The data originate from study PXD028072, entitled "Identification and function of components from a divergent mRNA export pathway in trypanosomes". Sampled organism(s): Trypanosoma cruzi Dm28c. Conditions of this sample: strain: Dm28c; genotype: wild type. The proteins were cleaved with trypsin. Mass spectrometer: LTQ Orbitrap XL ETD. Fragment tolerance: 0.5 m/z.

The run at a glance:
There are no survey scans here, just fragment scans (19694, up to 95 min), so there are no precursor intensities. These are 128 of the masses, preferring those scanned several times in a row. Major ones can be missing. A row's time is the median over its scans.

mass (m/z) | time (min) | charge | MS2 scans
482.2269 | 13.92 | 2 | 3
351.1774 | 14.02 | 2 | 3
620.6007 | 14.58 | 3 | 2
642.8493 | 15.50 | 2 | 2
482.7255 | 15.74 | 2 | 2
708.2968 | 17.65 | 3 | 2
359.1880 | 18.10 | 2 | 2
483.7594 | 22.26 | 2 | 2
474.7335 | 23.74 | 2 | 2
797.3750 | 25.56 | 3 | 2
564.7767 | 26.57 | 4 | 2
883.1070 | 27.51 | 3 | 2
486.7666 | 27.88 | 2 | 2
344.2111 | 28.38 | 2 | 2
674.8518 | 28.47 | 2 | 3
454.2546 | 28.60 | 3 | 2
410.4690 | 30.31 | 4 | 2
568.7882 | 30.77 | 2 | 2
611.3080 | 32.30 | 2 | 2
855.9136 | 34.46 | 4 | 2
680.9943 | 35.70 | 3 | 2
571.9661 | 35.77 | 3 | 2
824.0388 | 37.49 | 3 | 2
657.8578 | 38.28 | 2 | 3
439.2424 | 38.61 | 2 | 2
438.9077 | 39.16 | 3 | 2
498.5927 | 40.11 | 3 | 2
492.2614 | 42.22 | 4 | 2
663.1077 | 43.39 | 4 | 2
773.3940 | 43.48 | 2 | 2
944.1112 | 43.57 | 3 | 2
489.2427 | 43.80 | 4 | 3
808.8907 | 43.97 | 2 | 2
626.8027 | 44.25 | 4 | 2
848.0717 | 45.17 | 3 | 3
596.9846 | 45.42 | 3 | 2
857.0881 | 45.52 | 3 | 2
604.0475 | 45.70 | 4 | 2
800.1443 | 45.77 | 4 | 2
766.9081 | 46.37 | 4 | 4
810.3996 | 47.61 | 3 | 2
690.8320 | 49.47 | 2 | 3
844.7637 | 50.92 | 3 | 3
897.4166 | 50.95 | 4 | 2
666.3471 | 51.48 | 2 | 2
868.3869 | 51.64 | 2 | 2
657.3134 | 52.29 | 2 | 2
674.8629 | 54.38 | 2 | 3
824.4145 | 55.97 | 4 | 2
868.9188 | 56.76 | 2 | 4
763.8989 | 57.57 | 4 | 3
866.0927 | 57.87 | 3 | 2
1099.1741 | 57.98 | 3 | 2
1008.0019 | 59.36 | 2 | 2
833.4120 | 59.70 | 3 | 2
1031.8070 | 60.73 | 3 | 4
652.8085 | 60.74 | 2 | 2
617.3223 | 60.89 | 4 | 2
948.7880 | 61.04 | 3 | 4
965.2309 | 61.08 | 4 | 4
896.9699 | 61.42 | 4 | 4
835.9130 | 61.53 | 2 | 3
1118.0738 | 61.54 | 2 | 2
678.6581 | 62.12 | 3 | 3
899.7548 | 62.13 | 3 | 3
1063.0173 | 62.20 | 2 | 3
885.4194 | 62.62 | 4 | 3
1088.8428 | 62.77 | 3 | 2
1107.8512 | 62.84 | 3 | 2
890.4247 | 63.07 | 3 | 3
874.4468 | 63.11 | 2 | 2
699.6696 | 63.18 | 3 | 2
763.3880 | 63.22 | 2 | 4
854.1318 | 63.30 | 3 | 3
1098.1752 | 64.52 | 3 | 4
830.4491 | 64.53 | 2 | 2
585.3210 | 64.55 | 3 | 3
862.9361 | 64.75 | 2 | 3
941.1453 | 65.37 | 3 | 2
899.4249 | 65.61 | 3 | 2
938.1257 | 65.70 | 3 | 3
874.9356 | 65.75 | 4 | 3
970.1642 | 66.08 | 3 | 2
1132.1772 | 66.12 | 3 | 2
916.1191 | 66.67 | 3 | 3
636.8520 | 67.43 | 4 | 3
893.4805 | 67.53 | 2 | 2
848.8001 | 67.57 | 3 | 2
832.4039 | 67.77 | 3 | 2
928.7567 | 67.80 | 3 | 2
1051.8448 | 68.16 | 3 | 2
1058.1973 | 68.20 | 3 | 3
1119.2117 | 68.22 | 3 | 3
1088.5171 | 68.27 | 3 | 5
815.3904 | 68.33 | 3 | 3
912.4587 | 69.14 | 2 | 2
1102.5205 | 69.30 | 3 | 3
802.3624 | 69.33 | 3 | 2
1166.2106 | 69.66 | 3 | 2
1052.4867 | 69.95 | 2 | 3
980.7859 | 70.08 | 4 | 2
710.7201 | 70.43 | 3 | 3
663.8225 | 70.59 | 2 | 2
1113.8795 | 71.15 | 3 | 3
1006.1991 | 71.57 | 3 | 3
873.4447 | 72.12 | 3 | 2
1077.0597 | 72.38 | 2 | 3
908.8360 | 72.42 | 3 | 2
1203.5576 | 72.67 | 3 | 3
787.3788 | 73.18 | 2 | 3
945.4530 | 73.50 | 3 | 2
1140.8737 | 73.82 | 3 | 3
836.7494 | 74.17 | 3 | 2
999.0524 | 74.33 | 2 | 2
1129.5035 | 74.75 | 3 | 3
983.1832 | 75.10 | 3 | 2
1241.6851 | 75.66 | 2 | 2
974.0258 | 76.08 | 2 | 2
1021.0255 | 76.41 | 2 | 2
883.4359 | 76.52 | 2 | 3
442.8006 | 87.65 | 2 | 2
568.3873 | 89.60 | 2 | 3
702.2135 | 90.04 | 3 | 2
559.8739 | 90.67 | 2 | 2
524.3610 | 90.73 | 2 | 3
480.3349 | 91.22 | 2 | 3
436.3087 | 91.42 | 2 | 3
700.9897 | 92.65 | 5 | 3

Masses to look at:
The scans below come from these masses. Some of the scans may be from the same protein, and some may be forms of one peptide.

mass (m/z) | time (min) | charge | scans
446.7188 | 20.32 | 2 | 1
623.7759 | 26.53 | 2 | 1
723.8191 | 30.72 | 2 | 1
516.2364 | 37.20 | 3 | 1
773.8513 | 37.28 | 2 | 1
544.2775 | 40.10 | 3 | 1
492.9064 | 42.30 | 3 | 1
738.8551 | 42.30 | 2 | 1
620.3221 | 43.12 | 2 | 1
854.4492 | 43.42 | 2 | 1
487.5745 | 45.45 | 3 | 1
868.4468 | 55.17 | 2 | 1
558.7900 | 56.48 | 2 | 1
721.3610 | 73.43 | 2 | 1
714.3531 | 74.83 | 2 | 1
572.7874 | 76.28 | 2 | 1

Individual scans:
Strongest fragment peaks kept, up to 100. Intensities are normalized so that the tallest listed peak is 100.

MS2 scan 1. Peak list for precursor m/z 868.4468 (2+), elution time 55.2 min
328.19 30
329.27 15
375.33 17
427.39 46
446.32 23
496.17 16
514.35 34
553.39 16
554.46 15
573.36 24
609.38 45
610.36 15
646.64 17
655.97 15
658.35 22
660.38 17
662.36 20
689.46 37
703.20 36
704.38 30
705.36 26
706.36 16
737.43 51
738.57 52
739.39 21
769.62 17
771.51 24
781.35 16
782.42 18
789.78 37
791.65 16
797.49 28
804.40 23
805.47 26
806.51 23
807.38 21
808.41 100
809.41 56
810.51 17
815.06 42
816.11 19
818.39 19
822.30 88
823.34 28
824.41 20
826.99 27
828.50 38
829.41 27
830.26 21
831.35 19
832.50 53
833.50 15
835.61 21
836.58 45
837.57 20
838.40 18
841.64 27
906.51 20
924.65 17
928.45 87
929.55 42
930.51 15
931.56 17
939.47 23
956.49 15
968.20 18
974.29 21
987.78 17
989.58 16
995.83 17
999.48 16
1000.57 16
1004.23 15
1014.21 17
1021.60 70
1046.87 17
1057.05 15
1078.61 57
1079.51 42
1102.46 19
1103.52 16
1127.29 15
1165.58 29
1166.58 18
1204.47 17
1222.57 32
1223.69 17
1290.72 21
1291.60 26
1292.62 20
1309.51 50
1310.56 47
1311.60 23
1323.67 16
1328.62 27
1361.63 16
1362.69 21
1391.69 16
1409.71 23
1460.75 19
Labelled peaks:
b3: 328.19
y3: 375.33
b4: 427.39
y4: 446.32
b5: 514.35
b6-H2O: 553.39
y5: 609.38
y5 isotope: 610.36
b7: 658.35
y6: 737.43
y7: 808.41
y7 isotope: 809.41
b10: 928.45
b10 isotope: 929.55
b11: 999.48
y9: 1021.60
y10: 1078.61
y10 isotope: 1079.51
y11: 1165.58
y11 isotope: 1166.58
y12: 1222.57
y12 isotope: 1223.69
b13: 1290.72
y13: 1309.51
y13 isotope: 1310.56
b14: 1361.63
y14-NH3: 1391.69
b15: 1460.75
Candidate peptides:
1) [Formyl]-TVVVSGSGNVAQYAVEK: 80%
2) T[Formyl]VVVSGSGNVAQYAVEK: 10%
Same sequence; the site is what is uncertain.
Protein: Glutamate dehydrogenase (C4B63_57g131, O61083)

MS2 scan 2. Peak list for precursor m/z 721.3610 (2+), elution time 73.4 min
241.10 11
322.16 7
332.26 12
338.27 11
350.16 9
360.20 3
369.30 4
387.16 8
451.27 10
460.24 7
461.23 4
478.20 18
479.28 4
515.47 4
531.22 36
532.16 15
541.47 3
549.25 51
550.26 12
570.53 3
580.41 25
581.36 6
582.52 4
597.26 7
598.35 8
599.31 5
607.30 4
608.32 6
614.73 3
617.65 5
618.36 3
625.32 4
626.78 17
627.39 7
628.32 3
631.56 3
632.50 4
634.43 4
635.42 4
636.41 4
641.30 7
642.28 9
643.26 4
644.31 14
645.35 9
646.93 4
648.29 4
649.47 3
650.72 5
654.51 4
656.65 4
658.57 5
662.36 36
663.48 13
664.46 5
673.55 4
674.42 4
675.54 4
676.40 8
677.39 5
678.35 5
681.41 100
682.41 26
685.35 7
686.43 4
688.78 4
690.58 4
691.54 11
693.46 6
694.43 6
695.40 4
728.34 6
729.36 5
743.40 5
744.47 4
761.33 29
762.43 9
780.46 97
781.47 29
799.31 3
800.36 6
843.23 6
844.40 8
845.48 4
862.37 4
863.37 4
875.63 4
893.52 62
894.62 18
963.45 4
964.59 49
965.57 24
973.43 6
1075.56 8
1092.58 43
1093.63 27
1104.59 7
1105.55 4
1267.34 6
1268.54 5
Labelled peaks:
a2: 322.16
b2-H2O or y5-H2O++: 332.26
y2: 338.27
b2: 350.16
y3: 451.27
b3-H2O: 460.24
b3: 478.20
b3 isotope: 479.28
b4-H2O: 531.22
b4: 549.25
b4 isotope: 550.26
y4: 580.41
y4 isotope: 581.36
y10++: 626.78
b5-H2O: 644.31
b5: 662.36
b5 isotope: 663.48
y5: 681.41
y5 isotope: 682.41
b6-H2O: 743.40
b6: 761.33
y6: 780.46
y6 isotope: 781.47
b7-H2O: 844.40
b7: 862.37
y7-H2O: 875.63
y7: 893.52
y7 isotope: 894.62
a8: 963.45
y8: 964.59
y8 isotope: 965.57
b8-H2O: 973.43
y9-NH3: 1075.56
y9: 1092.58
y9 isotope: 1093.63
b9: 1104.59
b9 isotope: 1105.55
Candidate peptides:
1) [Acetyl]-FC[Carbamidomethyl]QALVTELYR: 70%
2) something else: 30%
Protein: Glutamate dehydrogenase (C4B63_57g131, O61083), if the peptide is right

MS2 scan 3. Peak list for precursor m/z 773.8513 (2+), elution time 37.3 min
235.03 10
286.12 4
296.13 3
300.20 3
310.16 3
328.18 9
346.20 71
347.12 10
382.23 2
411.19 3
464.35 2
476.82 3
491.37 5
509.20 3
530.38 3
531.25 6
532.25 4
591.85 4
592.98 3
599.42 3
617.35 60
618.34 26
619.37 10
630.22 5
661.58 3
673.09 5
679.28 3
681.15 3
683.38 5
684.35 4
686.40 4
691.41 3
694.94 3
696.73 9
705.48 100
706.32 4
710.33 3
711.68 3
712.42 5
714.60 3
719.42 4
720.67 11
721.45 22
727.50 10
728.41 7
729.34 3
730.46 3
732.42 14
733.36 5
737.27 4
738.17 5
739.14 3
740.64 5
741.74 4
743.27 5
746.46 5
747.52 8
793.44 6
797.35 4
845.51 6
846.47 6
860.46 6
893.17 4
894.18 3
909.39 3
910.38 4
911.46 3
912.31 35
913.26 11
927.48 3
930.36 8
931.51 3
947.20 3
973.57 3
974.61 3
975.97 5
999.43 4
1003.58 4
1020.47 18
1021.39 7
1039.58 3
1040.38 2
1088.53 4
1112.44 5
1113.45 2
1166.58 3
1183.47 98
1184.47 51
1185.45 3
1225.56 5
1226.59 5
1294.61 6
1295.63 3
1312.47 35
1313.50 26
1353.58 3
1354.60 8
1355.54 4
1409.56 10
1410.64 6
Labelled peaks:
b2: 235.03
y2-H2O: 286.12
b3-H2O: 346.20
b4-H2O: 509.20
y4: 530.38
y5: 617.35
y5 isotope: 618.34
y11-H2O++ or y11-NH3++: 696.73
y11++: 705.48
y6: 732.42
y6 isotope: 733.36
b6-H2O: 797.35
y7: 860.46
b7-H2O: 912.31
b7: 930.36
b7 isotope: 931.51
y8: 1020.47
y8 isotope: 1021.39
b9-H2O: 1112.44
y9: 1183.47
y9 isotope: 1184.47
b10-H2O: 1225.56
y10-H2O: 1294.61
y10-H2O isotope: 1295.63
y10: 1312.47
y10 isotope: 1313.50
b11-H2O: 1354.60
y11: 1409.56
y11 isotope: 1410.64
Candidate peptides:
1) HPEYC[Carbamidomethyl]QDSLLER: 99%
Protein: Glutamate dehydrogenase (C4B63_57g131, O61083)

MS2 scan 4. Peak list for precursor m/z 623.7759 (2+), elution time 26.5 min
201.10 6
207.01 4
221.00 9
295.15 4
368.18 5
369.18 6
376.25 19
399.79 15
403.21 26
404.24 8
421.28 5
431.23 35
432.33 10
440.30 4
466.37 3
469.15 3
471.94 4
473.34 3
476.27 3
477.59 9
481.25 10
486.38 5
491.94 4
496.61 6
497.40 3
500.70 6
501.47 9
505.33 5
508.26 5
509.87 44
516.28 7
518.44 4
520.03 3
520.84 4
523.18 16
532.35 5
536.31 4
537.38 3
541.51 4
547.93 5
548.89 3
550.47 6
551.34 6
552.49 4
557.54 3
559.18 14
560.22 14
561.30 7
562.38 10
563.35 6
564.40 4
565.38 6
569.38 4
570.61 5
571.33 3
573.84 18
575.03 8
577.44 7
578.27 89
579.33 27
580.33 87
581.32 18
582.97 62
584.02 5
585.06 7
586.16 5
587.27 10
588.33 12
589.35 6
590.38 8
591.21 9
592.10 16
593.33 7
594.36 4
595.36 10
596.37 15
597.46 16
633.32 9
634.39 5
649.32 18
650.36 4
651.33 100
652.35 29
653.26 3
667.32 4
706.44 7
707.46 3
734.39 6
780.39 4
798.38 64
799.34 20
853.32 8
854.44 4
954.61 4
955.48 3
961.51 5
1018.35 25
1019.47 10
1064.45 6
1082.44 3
Labelled peaks:
a2: 201.10
y3: 376.25
y7++: 399.79
a4: 421.28
b4-H2O: 431.23
b4-H2O isotope: 432.33
y8++: 481.25
y4-H2O: 505.33
y9++: 509.87
y4: 523.18
y5-H2O: 562.38
b5-H2O: 578.27
b5-H2O isotope: 579.33
y5: 580.33
y5 isotope: 581.32
b5: 596.37
y6-H2O: 633.32
b6-H2O: 649.32
b6-H2O isotope: 650.36
y6: 651.33
y6 isotope: 652.35
b6: 667.32
y7-H2O: 780.39
y7: 798.38
y7 isotope: 799.34
b8-H2O: 853.32
b8-H2O isotope: 854.44
y8: 961.51
y9: 1018.35
y9 isotope: 1019.47
b10-H2O: 1082.44
Candidate peptides:
1) EVGYM[Oxidation]AGM[Oxidation]TQK: 99%
Protein: Glutamate dehydrogenase (C4B63_57g131, O61083)

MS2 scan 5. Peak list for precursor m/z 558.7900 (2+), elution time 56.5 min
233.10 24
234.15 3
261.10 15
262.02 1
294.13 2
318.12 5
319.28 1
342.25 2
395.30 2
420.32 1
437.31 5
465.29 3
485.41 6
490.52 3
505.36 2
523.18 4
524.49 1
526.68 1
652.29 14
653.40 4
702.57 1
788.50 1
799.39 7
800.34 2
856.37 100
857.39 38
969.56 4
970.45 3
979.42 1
Labelled peaks:
a2: 233.10
b2: 261.10
y2: 294.13
b3: 318.12
a4: 437.31
b4: 465.29
y8++: 485.41
y4: 523.18
y5: 652.29
y5 isotope: 653.40
y6: 799.39
y6 isotope: 800.34
y7: 856.37
y7 isotope: 857.39
y8: 969.56
b8: 970.45
Candidate peptides:
1) FLGFEQTFK: 99%
Protein: Glutamate dehydrogenase (C4B63_57g131, O61083)

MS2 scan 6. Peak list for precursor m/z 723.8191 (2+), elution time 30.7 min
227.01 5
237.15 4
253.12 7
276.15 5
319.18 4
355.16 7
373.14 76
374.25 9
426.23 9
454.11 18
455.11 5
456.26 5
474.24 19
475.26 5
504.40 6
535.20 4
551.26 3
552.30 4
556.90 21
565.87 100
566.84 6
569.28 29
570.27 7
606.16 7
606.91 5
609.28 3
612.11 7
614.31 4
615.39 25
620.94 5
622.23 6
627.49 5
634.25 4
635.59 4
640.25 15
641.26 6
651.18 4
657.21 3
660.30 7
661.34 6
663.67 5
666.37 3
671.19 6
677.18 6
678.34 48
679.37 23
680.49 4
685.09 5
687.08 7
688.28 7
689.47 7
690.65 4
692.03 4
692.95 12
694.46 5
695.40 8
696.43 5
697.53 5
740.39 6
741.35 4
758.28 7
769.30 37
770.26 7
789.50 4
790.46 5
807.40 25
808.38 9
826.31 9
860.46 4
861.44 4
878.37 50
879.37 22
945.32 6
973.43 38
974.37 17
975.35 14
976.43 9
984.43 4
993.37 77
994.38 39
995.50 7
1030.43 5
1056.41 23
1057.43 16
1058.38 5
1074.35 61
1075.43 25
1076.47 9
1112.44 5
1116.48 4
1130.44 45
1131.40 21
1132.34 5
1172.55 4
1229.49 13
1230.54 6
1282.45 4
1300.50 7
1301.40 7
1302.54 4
Labelled peaks:
y2: 276.15
y3-H2O: 355.16
y3: 373.14
y3 isotope: 374.25
a4: 426.23
b4: 454.11
b4 isotope: 455.11
y4: 474.24
y4 isotope: 475.26
b5-H2O: 551.26
y10-H2O++: 556.90
y10++: 565.87
b5: 569.28
b5 isotope: 570.27
y11++: 615.39
b6-H2O: 622.23
b6: 640.25
b6 isotope: 641.26
y6-H2O: 660.30
y6: 678.34
y6 isotope: 679.37
b7: 769.30
b7 isotope: 770.26
y7: 807.40
b8: 826.31
y8-H2O: 860.46
y8: 878.37
y8 isotope: 879.37
b9: 973.43
b9 isotope: 974.37
y9: 993.37
y9 isotope: 994.38
b10-H2O: 1056.41
b10-H2O isotope: 1057.43
b10: 1074.35
b10 isotope: 1075.43
y10-H2O: 1112.44
y10: 1130.44
y10 isotope: 1131.40
y11: 1229.49
y11 isotope: 1230.54
b12-H2O: 1282.45
b12: 1300.50
Candidate peptides:
1) GC[Carbamidomethyl]VHDAEGFTPEK: 99%
Protein: Glutamate dehydrogenase (C4B63_57g131, O61083)

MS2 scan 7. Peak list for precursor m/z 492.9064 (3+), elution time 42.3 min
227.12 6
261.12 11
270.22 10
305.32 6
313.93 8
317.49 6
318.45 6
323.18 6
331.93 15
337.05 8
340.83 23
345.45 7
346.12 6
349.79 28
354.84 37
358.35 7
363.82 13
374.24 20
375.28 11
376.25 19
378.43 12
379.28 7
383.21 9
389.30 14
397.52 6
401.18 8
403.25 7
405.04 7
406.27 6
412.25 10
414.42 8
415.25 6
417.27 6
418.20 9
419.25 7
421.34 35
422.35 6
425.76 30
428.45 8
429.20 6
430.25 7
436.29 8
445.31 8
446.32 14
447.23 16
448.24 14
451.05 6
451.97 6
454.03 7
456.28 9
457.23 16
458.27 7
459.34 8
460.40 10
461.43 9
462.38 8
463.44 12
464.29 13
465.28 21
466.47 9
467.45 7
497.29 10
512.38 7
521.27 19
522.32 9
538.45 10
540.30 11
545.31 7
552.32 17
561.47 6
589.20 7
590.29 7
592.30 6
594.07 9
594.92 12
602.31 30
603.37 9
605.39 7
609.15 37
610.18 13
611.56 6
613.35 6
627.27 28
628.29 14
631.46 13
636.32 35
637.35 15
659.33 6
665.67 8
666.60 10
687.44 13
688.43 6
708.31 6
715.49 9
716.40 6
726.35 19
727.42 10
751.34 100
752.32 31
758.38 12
Labelled peaks:
y2: 261.12
b6-H2O++: 354.84
b6++: 363.82
y3: 374.24
y6++: 376.25
b7++: 421.34
y7++: 425.76
y4: 521.27
y4 isotope: 522.32
b4: 540.30
b9++: 552.32
b10++: 609.15
b5: 627.27
b5 isotope: 628.29
y5: 636.32
y5 isotope: 637.35
b6: 726.35
b6 isotope: 727.42
y6: 751.34
y6 isotope: 752.32
Candidate peptides:
1) M[Oxidation]KYTSVDDFINK: 99%
Protein: Glutamate dehydrogenase (C4B63_57g131, O61083)

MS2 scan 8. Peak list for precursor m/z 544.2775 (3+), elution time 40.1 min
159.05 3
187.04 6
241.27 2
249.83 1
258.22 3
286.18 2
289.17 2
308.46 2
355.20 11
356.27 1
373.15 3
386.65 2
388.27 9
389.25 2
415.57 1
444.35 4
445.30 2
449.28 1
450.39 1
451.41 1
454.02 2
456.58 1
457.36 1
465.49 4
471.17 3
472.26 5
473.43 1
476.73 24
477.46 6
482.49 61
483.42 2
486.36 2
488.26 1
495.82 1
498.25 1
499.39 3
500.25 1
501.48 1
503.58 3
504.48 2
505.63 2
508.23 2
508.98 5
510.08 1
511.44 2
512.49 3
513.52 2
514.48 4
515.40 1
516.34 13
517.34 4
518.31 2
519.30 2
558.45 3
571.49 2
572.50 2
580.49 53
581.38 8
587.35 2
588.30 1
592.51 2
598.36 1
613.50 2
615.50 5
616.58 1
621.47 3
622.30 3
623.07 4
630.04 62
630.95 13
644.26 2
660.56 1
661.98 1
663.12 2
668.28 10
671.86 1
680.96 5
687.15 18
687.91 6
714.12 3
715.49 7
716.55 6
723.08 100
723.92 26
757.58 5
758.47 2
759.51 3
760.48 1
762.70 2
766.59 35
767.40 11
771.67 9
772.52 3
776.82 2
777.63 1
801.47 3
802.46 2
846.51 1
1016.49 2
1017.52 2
Labelled peaks:
b3-H2O: 355.20
b3-H2O isotope: 356.27
b3: 373.15
y3: 388.27
y3 isotope: 389.25
y8++: 465.49
b4: 472.26
b4 isotope: 473.43
y12+++: 482.49
b9++: 508.98
y4: 516.34
y4 isotope: 517.34
b10++: 558.45
y10++: 580.49
b5: 587.35
y5: 615.50
y5 isotope: 616.58
y11++: 630.04
y12++: 723.08
y13++: 766.59
y7: 801.47
y7 isotope: 802.46
b9: 1016.49
Candidate peptides:
1) VSWVDDKGEVQVNR: 99%
Protein: Glutamate dehydrogenase (C4B63_57g131, O61083)

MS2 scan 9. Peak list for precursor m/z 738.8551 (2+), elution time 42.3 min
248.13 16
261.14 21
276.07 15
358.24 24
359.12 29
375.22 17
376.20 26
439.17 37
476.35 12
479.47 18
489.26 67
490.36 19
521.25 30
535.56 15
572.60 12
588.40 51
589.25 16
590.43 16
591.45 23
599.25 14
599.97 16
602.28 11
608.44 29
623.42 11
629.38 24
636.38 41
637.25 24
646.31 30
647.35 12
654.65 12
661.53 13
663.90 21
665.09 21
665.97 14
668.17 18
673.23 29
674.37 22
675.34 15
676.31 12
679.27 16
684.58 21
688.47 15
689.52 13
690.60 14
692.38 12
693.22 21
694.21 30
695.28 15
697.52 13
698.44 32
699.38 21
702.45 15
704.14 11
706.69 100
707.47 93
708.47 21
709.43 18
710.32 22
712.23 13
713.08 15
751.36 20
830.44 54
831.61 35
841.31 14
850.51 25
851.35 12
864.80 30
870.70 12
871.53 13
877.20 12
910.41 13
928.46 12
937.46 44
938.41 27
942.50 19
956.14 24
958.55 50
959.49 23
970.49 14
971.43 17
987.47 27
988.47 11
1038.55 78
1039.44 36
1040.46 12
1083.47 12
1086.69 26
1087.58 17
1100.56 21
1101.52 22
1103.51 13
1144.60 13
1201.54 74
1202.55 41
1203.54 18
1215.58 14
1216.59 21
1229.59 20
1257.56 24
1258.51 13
The same neutral mass as scan 7, at another charge and at about the same time. Recurring here: scan 7's y2, y4, y5, y6 and y6++.
Labelled peaks:
a2: 248.13
y2: 261.14
b2: 276.07
y6++: 376.20
b3: 439.17
y4: 521.25
a5: 599.25
y5: 636.38
y6: 751.36
b7: 841.31
y7: 850.51
y7 isotope: 851.35
y8: 937.46
y9: 1038.55
y9 isotope: 1039.44
b9: 1103.51
y10: 1201.54
y10 isotope: 1202.55
b10: 1216.59
Candidate peptides:
1) M[Oxidation]KYTSVDDFINK: 99%
Protein: Glutamate dehydrogenase (C4B63_57g131, O61083)

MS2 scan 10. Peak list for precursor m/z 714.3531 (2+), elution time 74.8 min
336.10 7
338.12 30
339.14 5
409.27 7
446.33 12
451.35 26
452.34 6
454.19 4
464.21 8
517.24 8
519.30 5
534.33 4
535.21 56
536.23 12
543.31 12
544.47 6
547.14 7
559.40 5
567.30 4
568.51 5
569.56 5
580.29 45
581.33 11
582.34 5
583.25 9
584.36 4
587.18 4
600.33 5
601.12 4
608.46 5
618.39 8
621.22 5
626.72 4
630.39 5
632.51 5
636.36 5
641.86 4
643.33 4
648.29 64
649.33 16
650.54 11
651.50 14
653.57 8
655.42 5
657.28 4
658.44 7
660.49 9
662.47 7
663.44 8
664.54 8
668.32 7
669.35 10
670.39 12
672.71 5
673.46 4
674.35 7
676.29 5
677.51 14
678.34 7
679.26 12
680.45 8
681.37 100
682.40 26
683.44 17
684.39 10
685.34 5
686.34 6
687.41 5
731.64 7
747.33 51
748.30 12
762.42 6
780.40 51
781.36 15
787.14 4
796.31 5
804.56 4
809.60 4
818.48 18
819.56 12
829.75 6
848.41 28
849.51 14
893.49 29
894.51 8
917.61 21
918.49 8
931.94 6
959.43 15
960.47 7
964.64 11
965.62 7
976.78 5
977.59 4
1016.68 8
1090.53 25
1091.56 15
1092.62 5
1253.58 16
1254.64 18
Labelled peaks:
b2: 336.10
y2: 338.12
y3: 451.35
y3 isotope: 452.34
b3: 464.21
b4-H2O: 517.24
b4: 535.21
b4 isotope: 536.23
y4: 580.29
y4 isotope: 581.33
b5: 648.29
b5 isotope: 649.33
y5-H2O: 663.44
y5: 681.37
y5 isotope: 682.40
b6: 747.33
b6 isotope: 748.30
y6-H2O: 762.42
y6: 780.40
y6 isotope: 781.36
b7: 848.41
b7 isotope: 849.51
y7: 893.49
y7 isotope: 894.51
b8-H2O: 959.43
y8: 964.64
y8 isotope: 965.62
b9: 1090.53
b9 isotope: 1091.56
b10: 1253.58
Candidate peptides:
1) [Formyl]-FC[Carbamidomethyl]QALVTELYR: 90%
Protein: Glutamate dehydrogenase (C4B63_57g131, O61083)

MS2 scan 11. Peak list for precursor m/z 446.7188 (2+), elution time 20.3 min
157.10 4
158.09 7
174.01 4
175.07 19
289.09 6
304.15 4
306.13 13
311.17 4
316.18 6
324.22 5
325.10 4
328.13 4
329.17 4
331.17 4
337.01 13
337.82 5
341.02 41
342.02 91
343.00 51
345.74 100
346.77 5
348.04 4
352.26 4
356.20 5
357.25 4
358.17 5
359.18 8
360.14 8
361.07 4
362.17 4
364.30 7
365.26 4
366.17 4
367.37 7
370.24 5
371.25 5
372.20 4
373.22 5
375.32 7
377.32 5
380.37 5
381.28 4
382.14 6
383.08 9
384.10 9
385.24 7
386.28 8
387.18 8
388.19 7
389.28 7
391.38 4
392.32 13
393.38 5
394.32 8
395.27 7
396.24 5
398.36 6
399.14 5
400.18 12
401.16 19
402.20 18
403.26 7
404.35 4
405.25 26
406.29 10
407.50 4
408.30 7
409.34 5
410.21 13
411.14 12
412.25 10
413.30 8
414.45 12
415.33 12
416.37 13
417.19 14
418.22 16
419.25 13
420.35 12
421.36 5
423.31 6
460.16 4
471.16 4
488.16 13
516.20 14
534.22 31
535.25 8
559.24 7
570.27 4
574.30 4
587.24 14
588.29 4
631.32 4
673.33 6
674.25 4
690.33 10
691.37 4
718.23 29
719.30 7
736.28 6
Labelled peaks:
y1-H2O: 157.10
y1-NH3: 158.09
y1 or a2: 175.07
y2-NH3: 289.09
y2: 306.13
a3: 331.17
b3-H2O: 341.02
b3-NH3: 342.02
y5++: 345.74
b3: 359.18
y3: 405.25
y3 isotope: 406.29
b4-NH3: 471.16
b4: 488.16
y4-H2O: 516.20
y4: 534.22
y4 isotope: 535.25
b5: 587.24
b5 isotope: 588.29
y5-NH3: 673.33
y5-NH3 isotope: 674.25
y5: 690.33
y5 isotope: 691.37
b6: 718.23
b6 isotope: 719.30
Candidate peptides:
1) SDREVMR: 99%
Protein: Glutamate dehydrogenase (C4B63_57g131, O61083)

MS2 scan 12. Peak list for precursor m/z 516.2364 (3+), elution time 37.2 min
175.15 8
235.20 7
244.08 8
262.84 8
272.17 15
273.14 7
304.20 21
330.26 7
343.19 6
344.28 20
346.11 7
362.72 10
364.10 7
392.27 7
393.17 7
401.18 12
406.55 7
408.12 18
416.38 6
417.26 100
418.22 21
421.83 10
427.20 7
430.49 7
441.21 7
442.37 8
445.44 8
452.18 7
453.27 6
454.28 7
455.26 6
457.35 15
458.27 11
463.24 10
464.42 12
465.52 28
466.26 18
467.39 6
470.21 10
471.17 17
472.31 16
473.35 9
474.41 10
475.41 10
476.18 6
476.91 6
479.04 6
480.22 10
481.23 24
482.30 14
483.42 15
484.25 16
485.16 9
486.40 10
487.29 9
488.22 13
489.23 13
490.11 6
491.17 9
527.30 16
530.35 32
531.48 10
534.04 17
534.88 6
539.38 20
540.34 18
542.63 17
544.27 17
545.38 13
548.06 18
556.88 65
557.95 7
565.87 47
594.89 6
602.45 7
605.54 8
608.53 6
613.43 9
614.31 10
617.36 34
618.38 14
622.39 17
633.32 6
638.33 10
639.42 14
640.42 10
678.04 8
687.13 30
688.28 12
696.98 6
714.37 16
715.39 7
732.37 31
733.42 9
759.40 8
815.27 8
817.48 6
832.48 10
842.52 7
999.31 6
Same neutral mass as scan 3, in a different charge state and at about the same time. Shared peaks include scan 3's b2, y4, y5 and y6.
Labelled peaks:
y1: 175.15
b2: 235.20
y2: 304.20
b5++: 344.28
b3-H2O: 346.11
b3: 364.10
b6++: 408.12
y3: 417.26
y3 isotope: 418.22
b4: 527.30
y4: 530.35
y4 isotope: 531.48
b9-H2O++: 556.88
b9++: 565.87
b10-H2O++: 613.43
y5: 617.36
y5 isotope: 618.38
b10++: 622.39
b11++ or b5: 687.13
y6: 732.37
y6 isotope: 733.42
b6: 815.27
Candidate peptides:
1) HPEYC[Carbamidomethyl]QDSLLER: 99%
Protein: Glutamate dehydrogenase (C4B63_57g131, O61083)

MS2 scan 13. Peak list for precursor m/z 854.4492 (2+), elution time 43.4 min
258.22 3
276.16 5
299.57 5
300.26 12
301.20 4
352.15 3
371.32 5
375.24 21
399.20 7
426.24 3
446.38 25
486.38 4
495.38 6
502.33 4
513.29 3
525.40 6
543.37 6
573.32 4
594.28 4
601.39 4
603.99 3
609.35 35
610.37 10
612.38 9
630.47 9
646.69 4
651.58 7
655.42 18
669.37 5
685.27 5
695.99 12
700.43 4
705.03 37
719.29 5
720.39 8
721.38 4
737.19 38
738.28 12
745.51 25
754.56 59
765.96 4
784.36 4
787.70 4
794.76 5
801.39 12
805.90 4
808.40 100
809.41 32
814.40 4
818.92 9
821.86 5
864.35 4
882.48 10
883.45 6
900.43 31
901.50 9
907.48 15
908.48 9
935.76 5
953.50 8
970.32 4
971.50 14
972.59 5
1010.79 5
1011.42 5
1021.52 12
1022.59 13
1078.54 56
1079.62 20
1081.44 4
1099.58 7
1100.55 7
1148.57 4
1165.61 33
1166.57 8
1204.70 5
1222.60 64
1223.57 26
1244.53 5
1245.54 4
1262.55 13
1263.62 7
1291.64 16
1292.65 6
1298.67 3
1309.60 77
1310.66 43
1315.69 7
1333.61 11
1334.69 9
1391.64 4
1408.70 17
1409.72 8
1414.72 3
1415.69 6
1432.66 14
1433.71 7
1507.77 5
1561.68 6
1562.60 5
Labelled peaks:
y2-H2O: 258.22
y2: 276.16
b3: 300.26
a4: 371.32
y3: 375.24
b4: 399.20
y4: 446.38
b5: 486.38
b6-H2O: 525.40
b6: 543.37
y5: 609.35
y5 isotope: 610.37
b7-H2O: 612.38
b7: 630.47
y13++: 655.42
b8-H2O: 669.37
y14-H2O++: 695.99
y14++: 705.03
y6-H2O: 719.29
y6-NH3: 720.39
y6-NH3 isotope: 721.38
y6: 737.19
y6 isotope: 738.28
y15-H2O++: 745.51
y15++: 754.56
b9-NH3: 784.36
b9: 801.39
y7: 808.40
y7 isotope: 809.41
b10-H2O: 882.48
b10: 900.43
b10 isotope: 901.50
y8: 907.48
y8 isotope: 908.48
b11-H2O: 953.50
b11: 971.50
b11 isotope: 972.59
y9: 1021.52
y10: 1078.54
y10 isotope: 1079.62
b12: 1099.58
y11-NH3: 1148.57
y11: 1165.61
y11 isotope: 1166.57
y12: 1222.60
y12 isotope: 1223.57
b13-H2O: 1244.53
b13: 1262.55
b13 isotope: 1263.62
y13-H2O: 1291.64
y13: 1309.60
y13 isotope: 1310.66
b14-H2O: 1315.69
b14: 1333.61
b14 isotope: 1334.69
y14-NH3: 1391.64
y14: 1408.70
y14 isotope: 1409.72
b15-H2O: 1414.72
b15-NH3: 1415.69
b15: 1432.66
b15 isotope: 1433.71
y15: 1507.77
b16: 1561.68
b16 isotope: 1562.60
Candidate peptides:
1) TVVVSGSGNVAQYAVEK: 99%
Protein: Glutamate dehydrogenase (C4B63_57g131, O61083)

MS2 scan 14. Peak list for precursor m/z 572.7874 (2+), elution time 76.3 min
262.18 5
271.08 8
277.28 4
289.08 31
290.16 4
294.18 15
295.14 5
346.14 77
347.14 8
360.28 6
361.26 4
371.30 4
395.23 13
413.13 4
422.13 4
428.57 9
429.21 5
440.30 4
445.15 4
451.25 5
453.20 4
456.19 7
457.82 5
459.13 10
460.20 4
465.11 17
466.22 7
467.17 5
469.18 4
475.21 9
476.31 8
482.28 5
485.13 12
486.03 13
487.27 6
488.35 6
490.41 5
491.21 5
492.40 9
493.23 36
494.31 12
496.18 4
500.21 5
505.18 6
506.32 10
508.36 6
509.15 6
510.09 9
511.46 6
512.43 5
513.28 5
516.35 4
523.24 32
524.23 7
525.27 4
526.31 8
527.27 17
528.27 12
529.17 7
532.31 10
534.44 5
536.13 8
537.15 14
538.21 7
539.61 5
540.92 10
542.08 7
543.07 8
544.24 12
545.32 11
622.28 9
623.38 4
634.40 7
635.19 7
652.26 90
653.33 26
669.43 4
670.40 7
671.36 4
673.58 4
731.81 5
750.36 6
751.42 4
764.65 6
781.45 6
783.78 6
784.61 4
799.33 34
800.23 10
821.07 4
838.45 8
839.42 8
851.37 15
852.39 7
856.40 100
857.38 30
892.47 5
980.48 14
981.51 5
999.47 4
Compared with scan 5, the neutral mass is about 27.99 Da heavier. Recurring here: scan 5's y2, y4, y5, y6, y7 and y8++. Shifted by that mass: that scan's b2 to 289.08, b3 to 346.14, b4 to 493.23.
Labelled peaks:
b2-H2O: 271.08
b2: 289.08
y2: 294.18
b3: 346.14
y3: 395.23
b4-H2O: 475.21
y8++: 485.13
b4: 493.23
b4 isotope: 494.31
y4: 523.24
y4 isotope: 524.23
b5: 622.28
b5 isotope: 623.38
y5: 652.26
y5 isotope: 653.33
b6: 750.36
y6-H2O: 781.45
y6: 799.33
y6 isotope: 800.23
b7: 851.37
b7 isotope: 852.39
y7: 856.40
y7 isotope: 857.38
b8-H2O: 980.48
Candidate peptides:
1) [Formyl]-FLGFEQTFK: 90%
Protein: Glutamate dehydrogenase (C4B63_57g131, O61083)

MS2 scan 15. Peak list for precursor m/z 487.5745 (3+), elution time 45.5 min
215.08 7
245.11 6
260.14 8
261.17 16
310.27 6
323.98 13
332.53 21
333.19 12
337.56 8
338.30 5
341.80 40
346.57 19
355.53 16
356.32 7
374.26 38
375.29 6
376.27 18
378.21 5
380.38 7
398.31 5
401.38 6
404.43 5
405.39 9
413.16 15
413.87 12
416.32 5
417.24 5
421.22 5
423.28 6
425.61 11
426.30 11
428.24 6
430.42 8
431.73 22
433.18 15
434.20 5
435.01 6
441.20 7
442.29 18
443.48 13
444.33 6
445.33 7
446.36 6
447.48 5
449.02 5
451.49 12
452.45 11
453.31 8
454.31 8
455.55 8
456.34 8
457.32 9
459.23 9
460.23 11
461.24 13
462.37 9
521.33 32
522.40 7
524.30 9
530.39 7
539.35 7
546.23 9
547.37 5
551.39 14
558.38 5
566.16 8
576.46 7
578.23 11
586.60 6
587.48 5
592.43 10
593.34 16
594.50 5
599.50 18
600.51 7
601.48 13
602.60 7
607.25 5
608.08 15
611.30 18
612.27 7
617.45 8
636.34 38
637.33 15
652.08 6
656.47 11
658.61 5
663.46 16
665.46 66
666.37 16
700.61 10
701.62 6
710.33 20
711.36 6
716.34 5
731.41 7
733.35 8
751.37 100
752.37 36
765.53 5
Relative to scan 9, the neutral mass is about 15.99 Da lighter. Recurring here: scan 9's y2, y4, y5, y6 and y6++. Moved by the same mass: scan 9's b2 to 260.14, b3 to 423.28.
Labelled peaks:
b2: 260.14
y2: 261.17
y3: 374.26
y3 isotope: 375.29
y6++: 376.27
b7++: 413.16
b3: 423.28
y4: 521.33
y4 isotope: 522.40
b4: 524.30
y10++: 601.48
b5: 611.30
b5 isotope: 612.27
y5: 636.34
y5 isotope: 637.33
y11++: 665.46
b6: 710.33
b6 isotope: 711.36
y6: 751.37
y6 isotope: 752.37
Candidate peptides:
1) MKYTSVDDFINK: 99%
Protein: Glutamate dehydrogenase (C4B63_57g131, O61083)

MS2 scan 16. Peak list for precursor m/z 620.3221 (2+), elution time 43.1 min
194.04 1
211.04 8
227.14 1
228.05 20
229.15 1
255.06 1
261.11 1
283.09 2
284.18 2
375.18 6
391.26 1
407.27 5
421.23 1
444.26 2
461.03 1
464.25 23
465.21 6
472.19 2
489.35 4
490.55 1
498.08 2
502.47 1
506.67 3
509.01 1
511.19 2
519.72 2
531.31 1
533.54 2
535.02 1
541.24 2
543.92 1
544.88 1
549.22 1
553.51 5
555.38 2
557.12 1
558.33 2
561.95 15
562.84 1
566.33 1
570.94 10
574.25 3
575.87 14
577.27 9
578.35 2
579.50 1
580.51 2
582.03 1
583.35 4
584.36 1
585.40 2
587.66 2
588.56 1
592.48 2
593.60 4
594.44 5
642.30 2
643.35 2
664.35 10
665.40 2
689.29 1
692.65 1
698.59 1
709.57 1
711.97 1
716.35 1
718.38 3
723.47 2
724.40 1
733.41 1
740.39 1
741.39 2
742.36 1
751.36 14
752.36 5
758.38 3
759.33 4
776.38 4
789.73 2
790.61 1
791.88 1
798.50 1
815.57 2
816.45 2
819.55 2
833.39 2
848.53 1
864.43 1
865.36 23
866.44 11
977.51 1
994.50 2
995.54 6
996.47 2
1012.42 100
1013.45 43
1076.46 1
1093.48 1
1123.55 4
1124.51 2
Labelled peaks:
b2-NH3: 211.04
b2: 228.05
b3: 375.18
y3: 407.27
y4: 464.25
y4 isotope: 465.21
b4: 489.35
b4 isotope: 490.55
y9++: 506.67
y10-H2O++: 561.95
y10++: 570.94
y5: 577.27
y5 isotope: 578.35
y6: 664.35
y6 isotope: 665.40
y7: 751.36
y7 isotope: 752.36
b7-H2O: 758.38
b7-NH3: 759.33
b7: 776.38
y8: 865.36
y8 isotope: 866.44
y9-H2O: 994.50
y9-NH3: 995.54
y9-NH3 isotope: 996.47
y9: 1012.42
y9 isotope: 1013.45
y10-NH3: 1123.55
y10-NH3 isotope: 1124.51
Candidate peptides:
1) VQFNSSIGPYK: 99%
Protein: Glutamate dehydrogenase (C4B63_57g131, O61083)

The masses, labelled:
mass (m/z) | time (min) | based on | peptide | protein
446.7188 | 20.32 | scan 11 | SDREVMR | Glutamate dehydrogenase (O61083)
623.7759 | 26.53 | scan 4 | EVGYM[Oxidation]AGM[Oxidation]TQK | Glutamate dehydrogenase (O61083)
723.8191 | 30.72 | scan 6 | GC[Carbamidomethyl]VHDAEGFTPEK | Glutamate dehydrogenase (O61083)
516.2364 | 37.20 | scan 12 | HPEYC[Carbamidomethyl]QDSLLER | Glutamate dehydrogenase (O61083)
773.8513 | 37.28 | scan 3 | HPEYC[Carbamidomethyl]QDSLLER | Glutamate dehydrogenase (O61083)
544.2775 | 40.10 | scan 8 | VSWVDDKGEVQVNR | Glutamate dehydrogenase (O61083)
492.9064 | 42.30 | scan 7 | M[Oxidation]KYTSVDDFINK | Glutamate dehydrogenase (O61083)
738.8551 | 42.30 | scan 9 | M[Oxidation]KYTSVDDFINK | Glutamate dehydrogenase (O61083)
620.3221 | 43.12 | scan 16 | VQFNSSIGPYK | Glutamate dehydrogenase (O61083)
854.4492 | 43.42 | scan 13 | TVVVSGSGNVAQYAVEK | Glutamate dehydrogenase (O61083)
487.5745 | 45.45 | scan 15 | MKYTSVDDFINK | Glutamate dehydrogenase (O61083)
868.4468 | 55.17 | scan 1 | [Formyl]-TVVVSGSGNVAQYAVEK (site uncertain) | Glutamate dehydrogenase (O61083)
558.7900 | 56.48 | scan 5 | FLGFEQTFK | Glutamate dehydrogenase (O61083)
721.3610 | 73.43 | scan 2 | [Acetyl]-FC[Carbamidomethyl]QALVTELYR (uncertain) | Glutamate dehydrogenase (O61083), if the peptide is right
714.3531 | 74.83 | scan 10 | [Formyl]-FC[Carbamidomethyl]QALVTELYR | Glutamate dehydrogenase (O61083)
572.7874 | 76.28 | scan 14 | [Formyl]-FLGFEQTFK | Glutamate dehydrogenase (O61083)

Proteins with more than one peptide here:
- Scans 1, 3, 4, 5, 6, 7, 8, 9, 10, 11, 12, 13, 14, 15 and 16: 10 peptides of Glutamate dehydrogenase (C4B63_57g131, O61083). These scans cover residues 1-12, 42-53, 65-78, 82-92, 108-116, 139-156, 175-185, 234-250 and 266-278 of its 447 residues. Scan 2 may belong here too.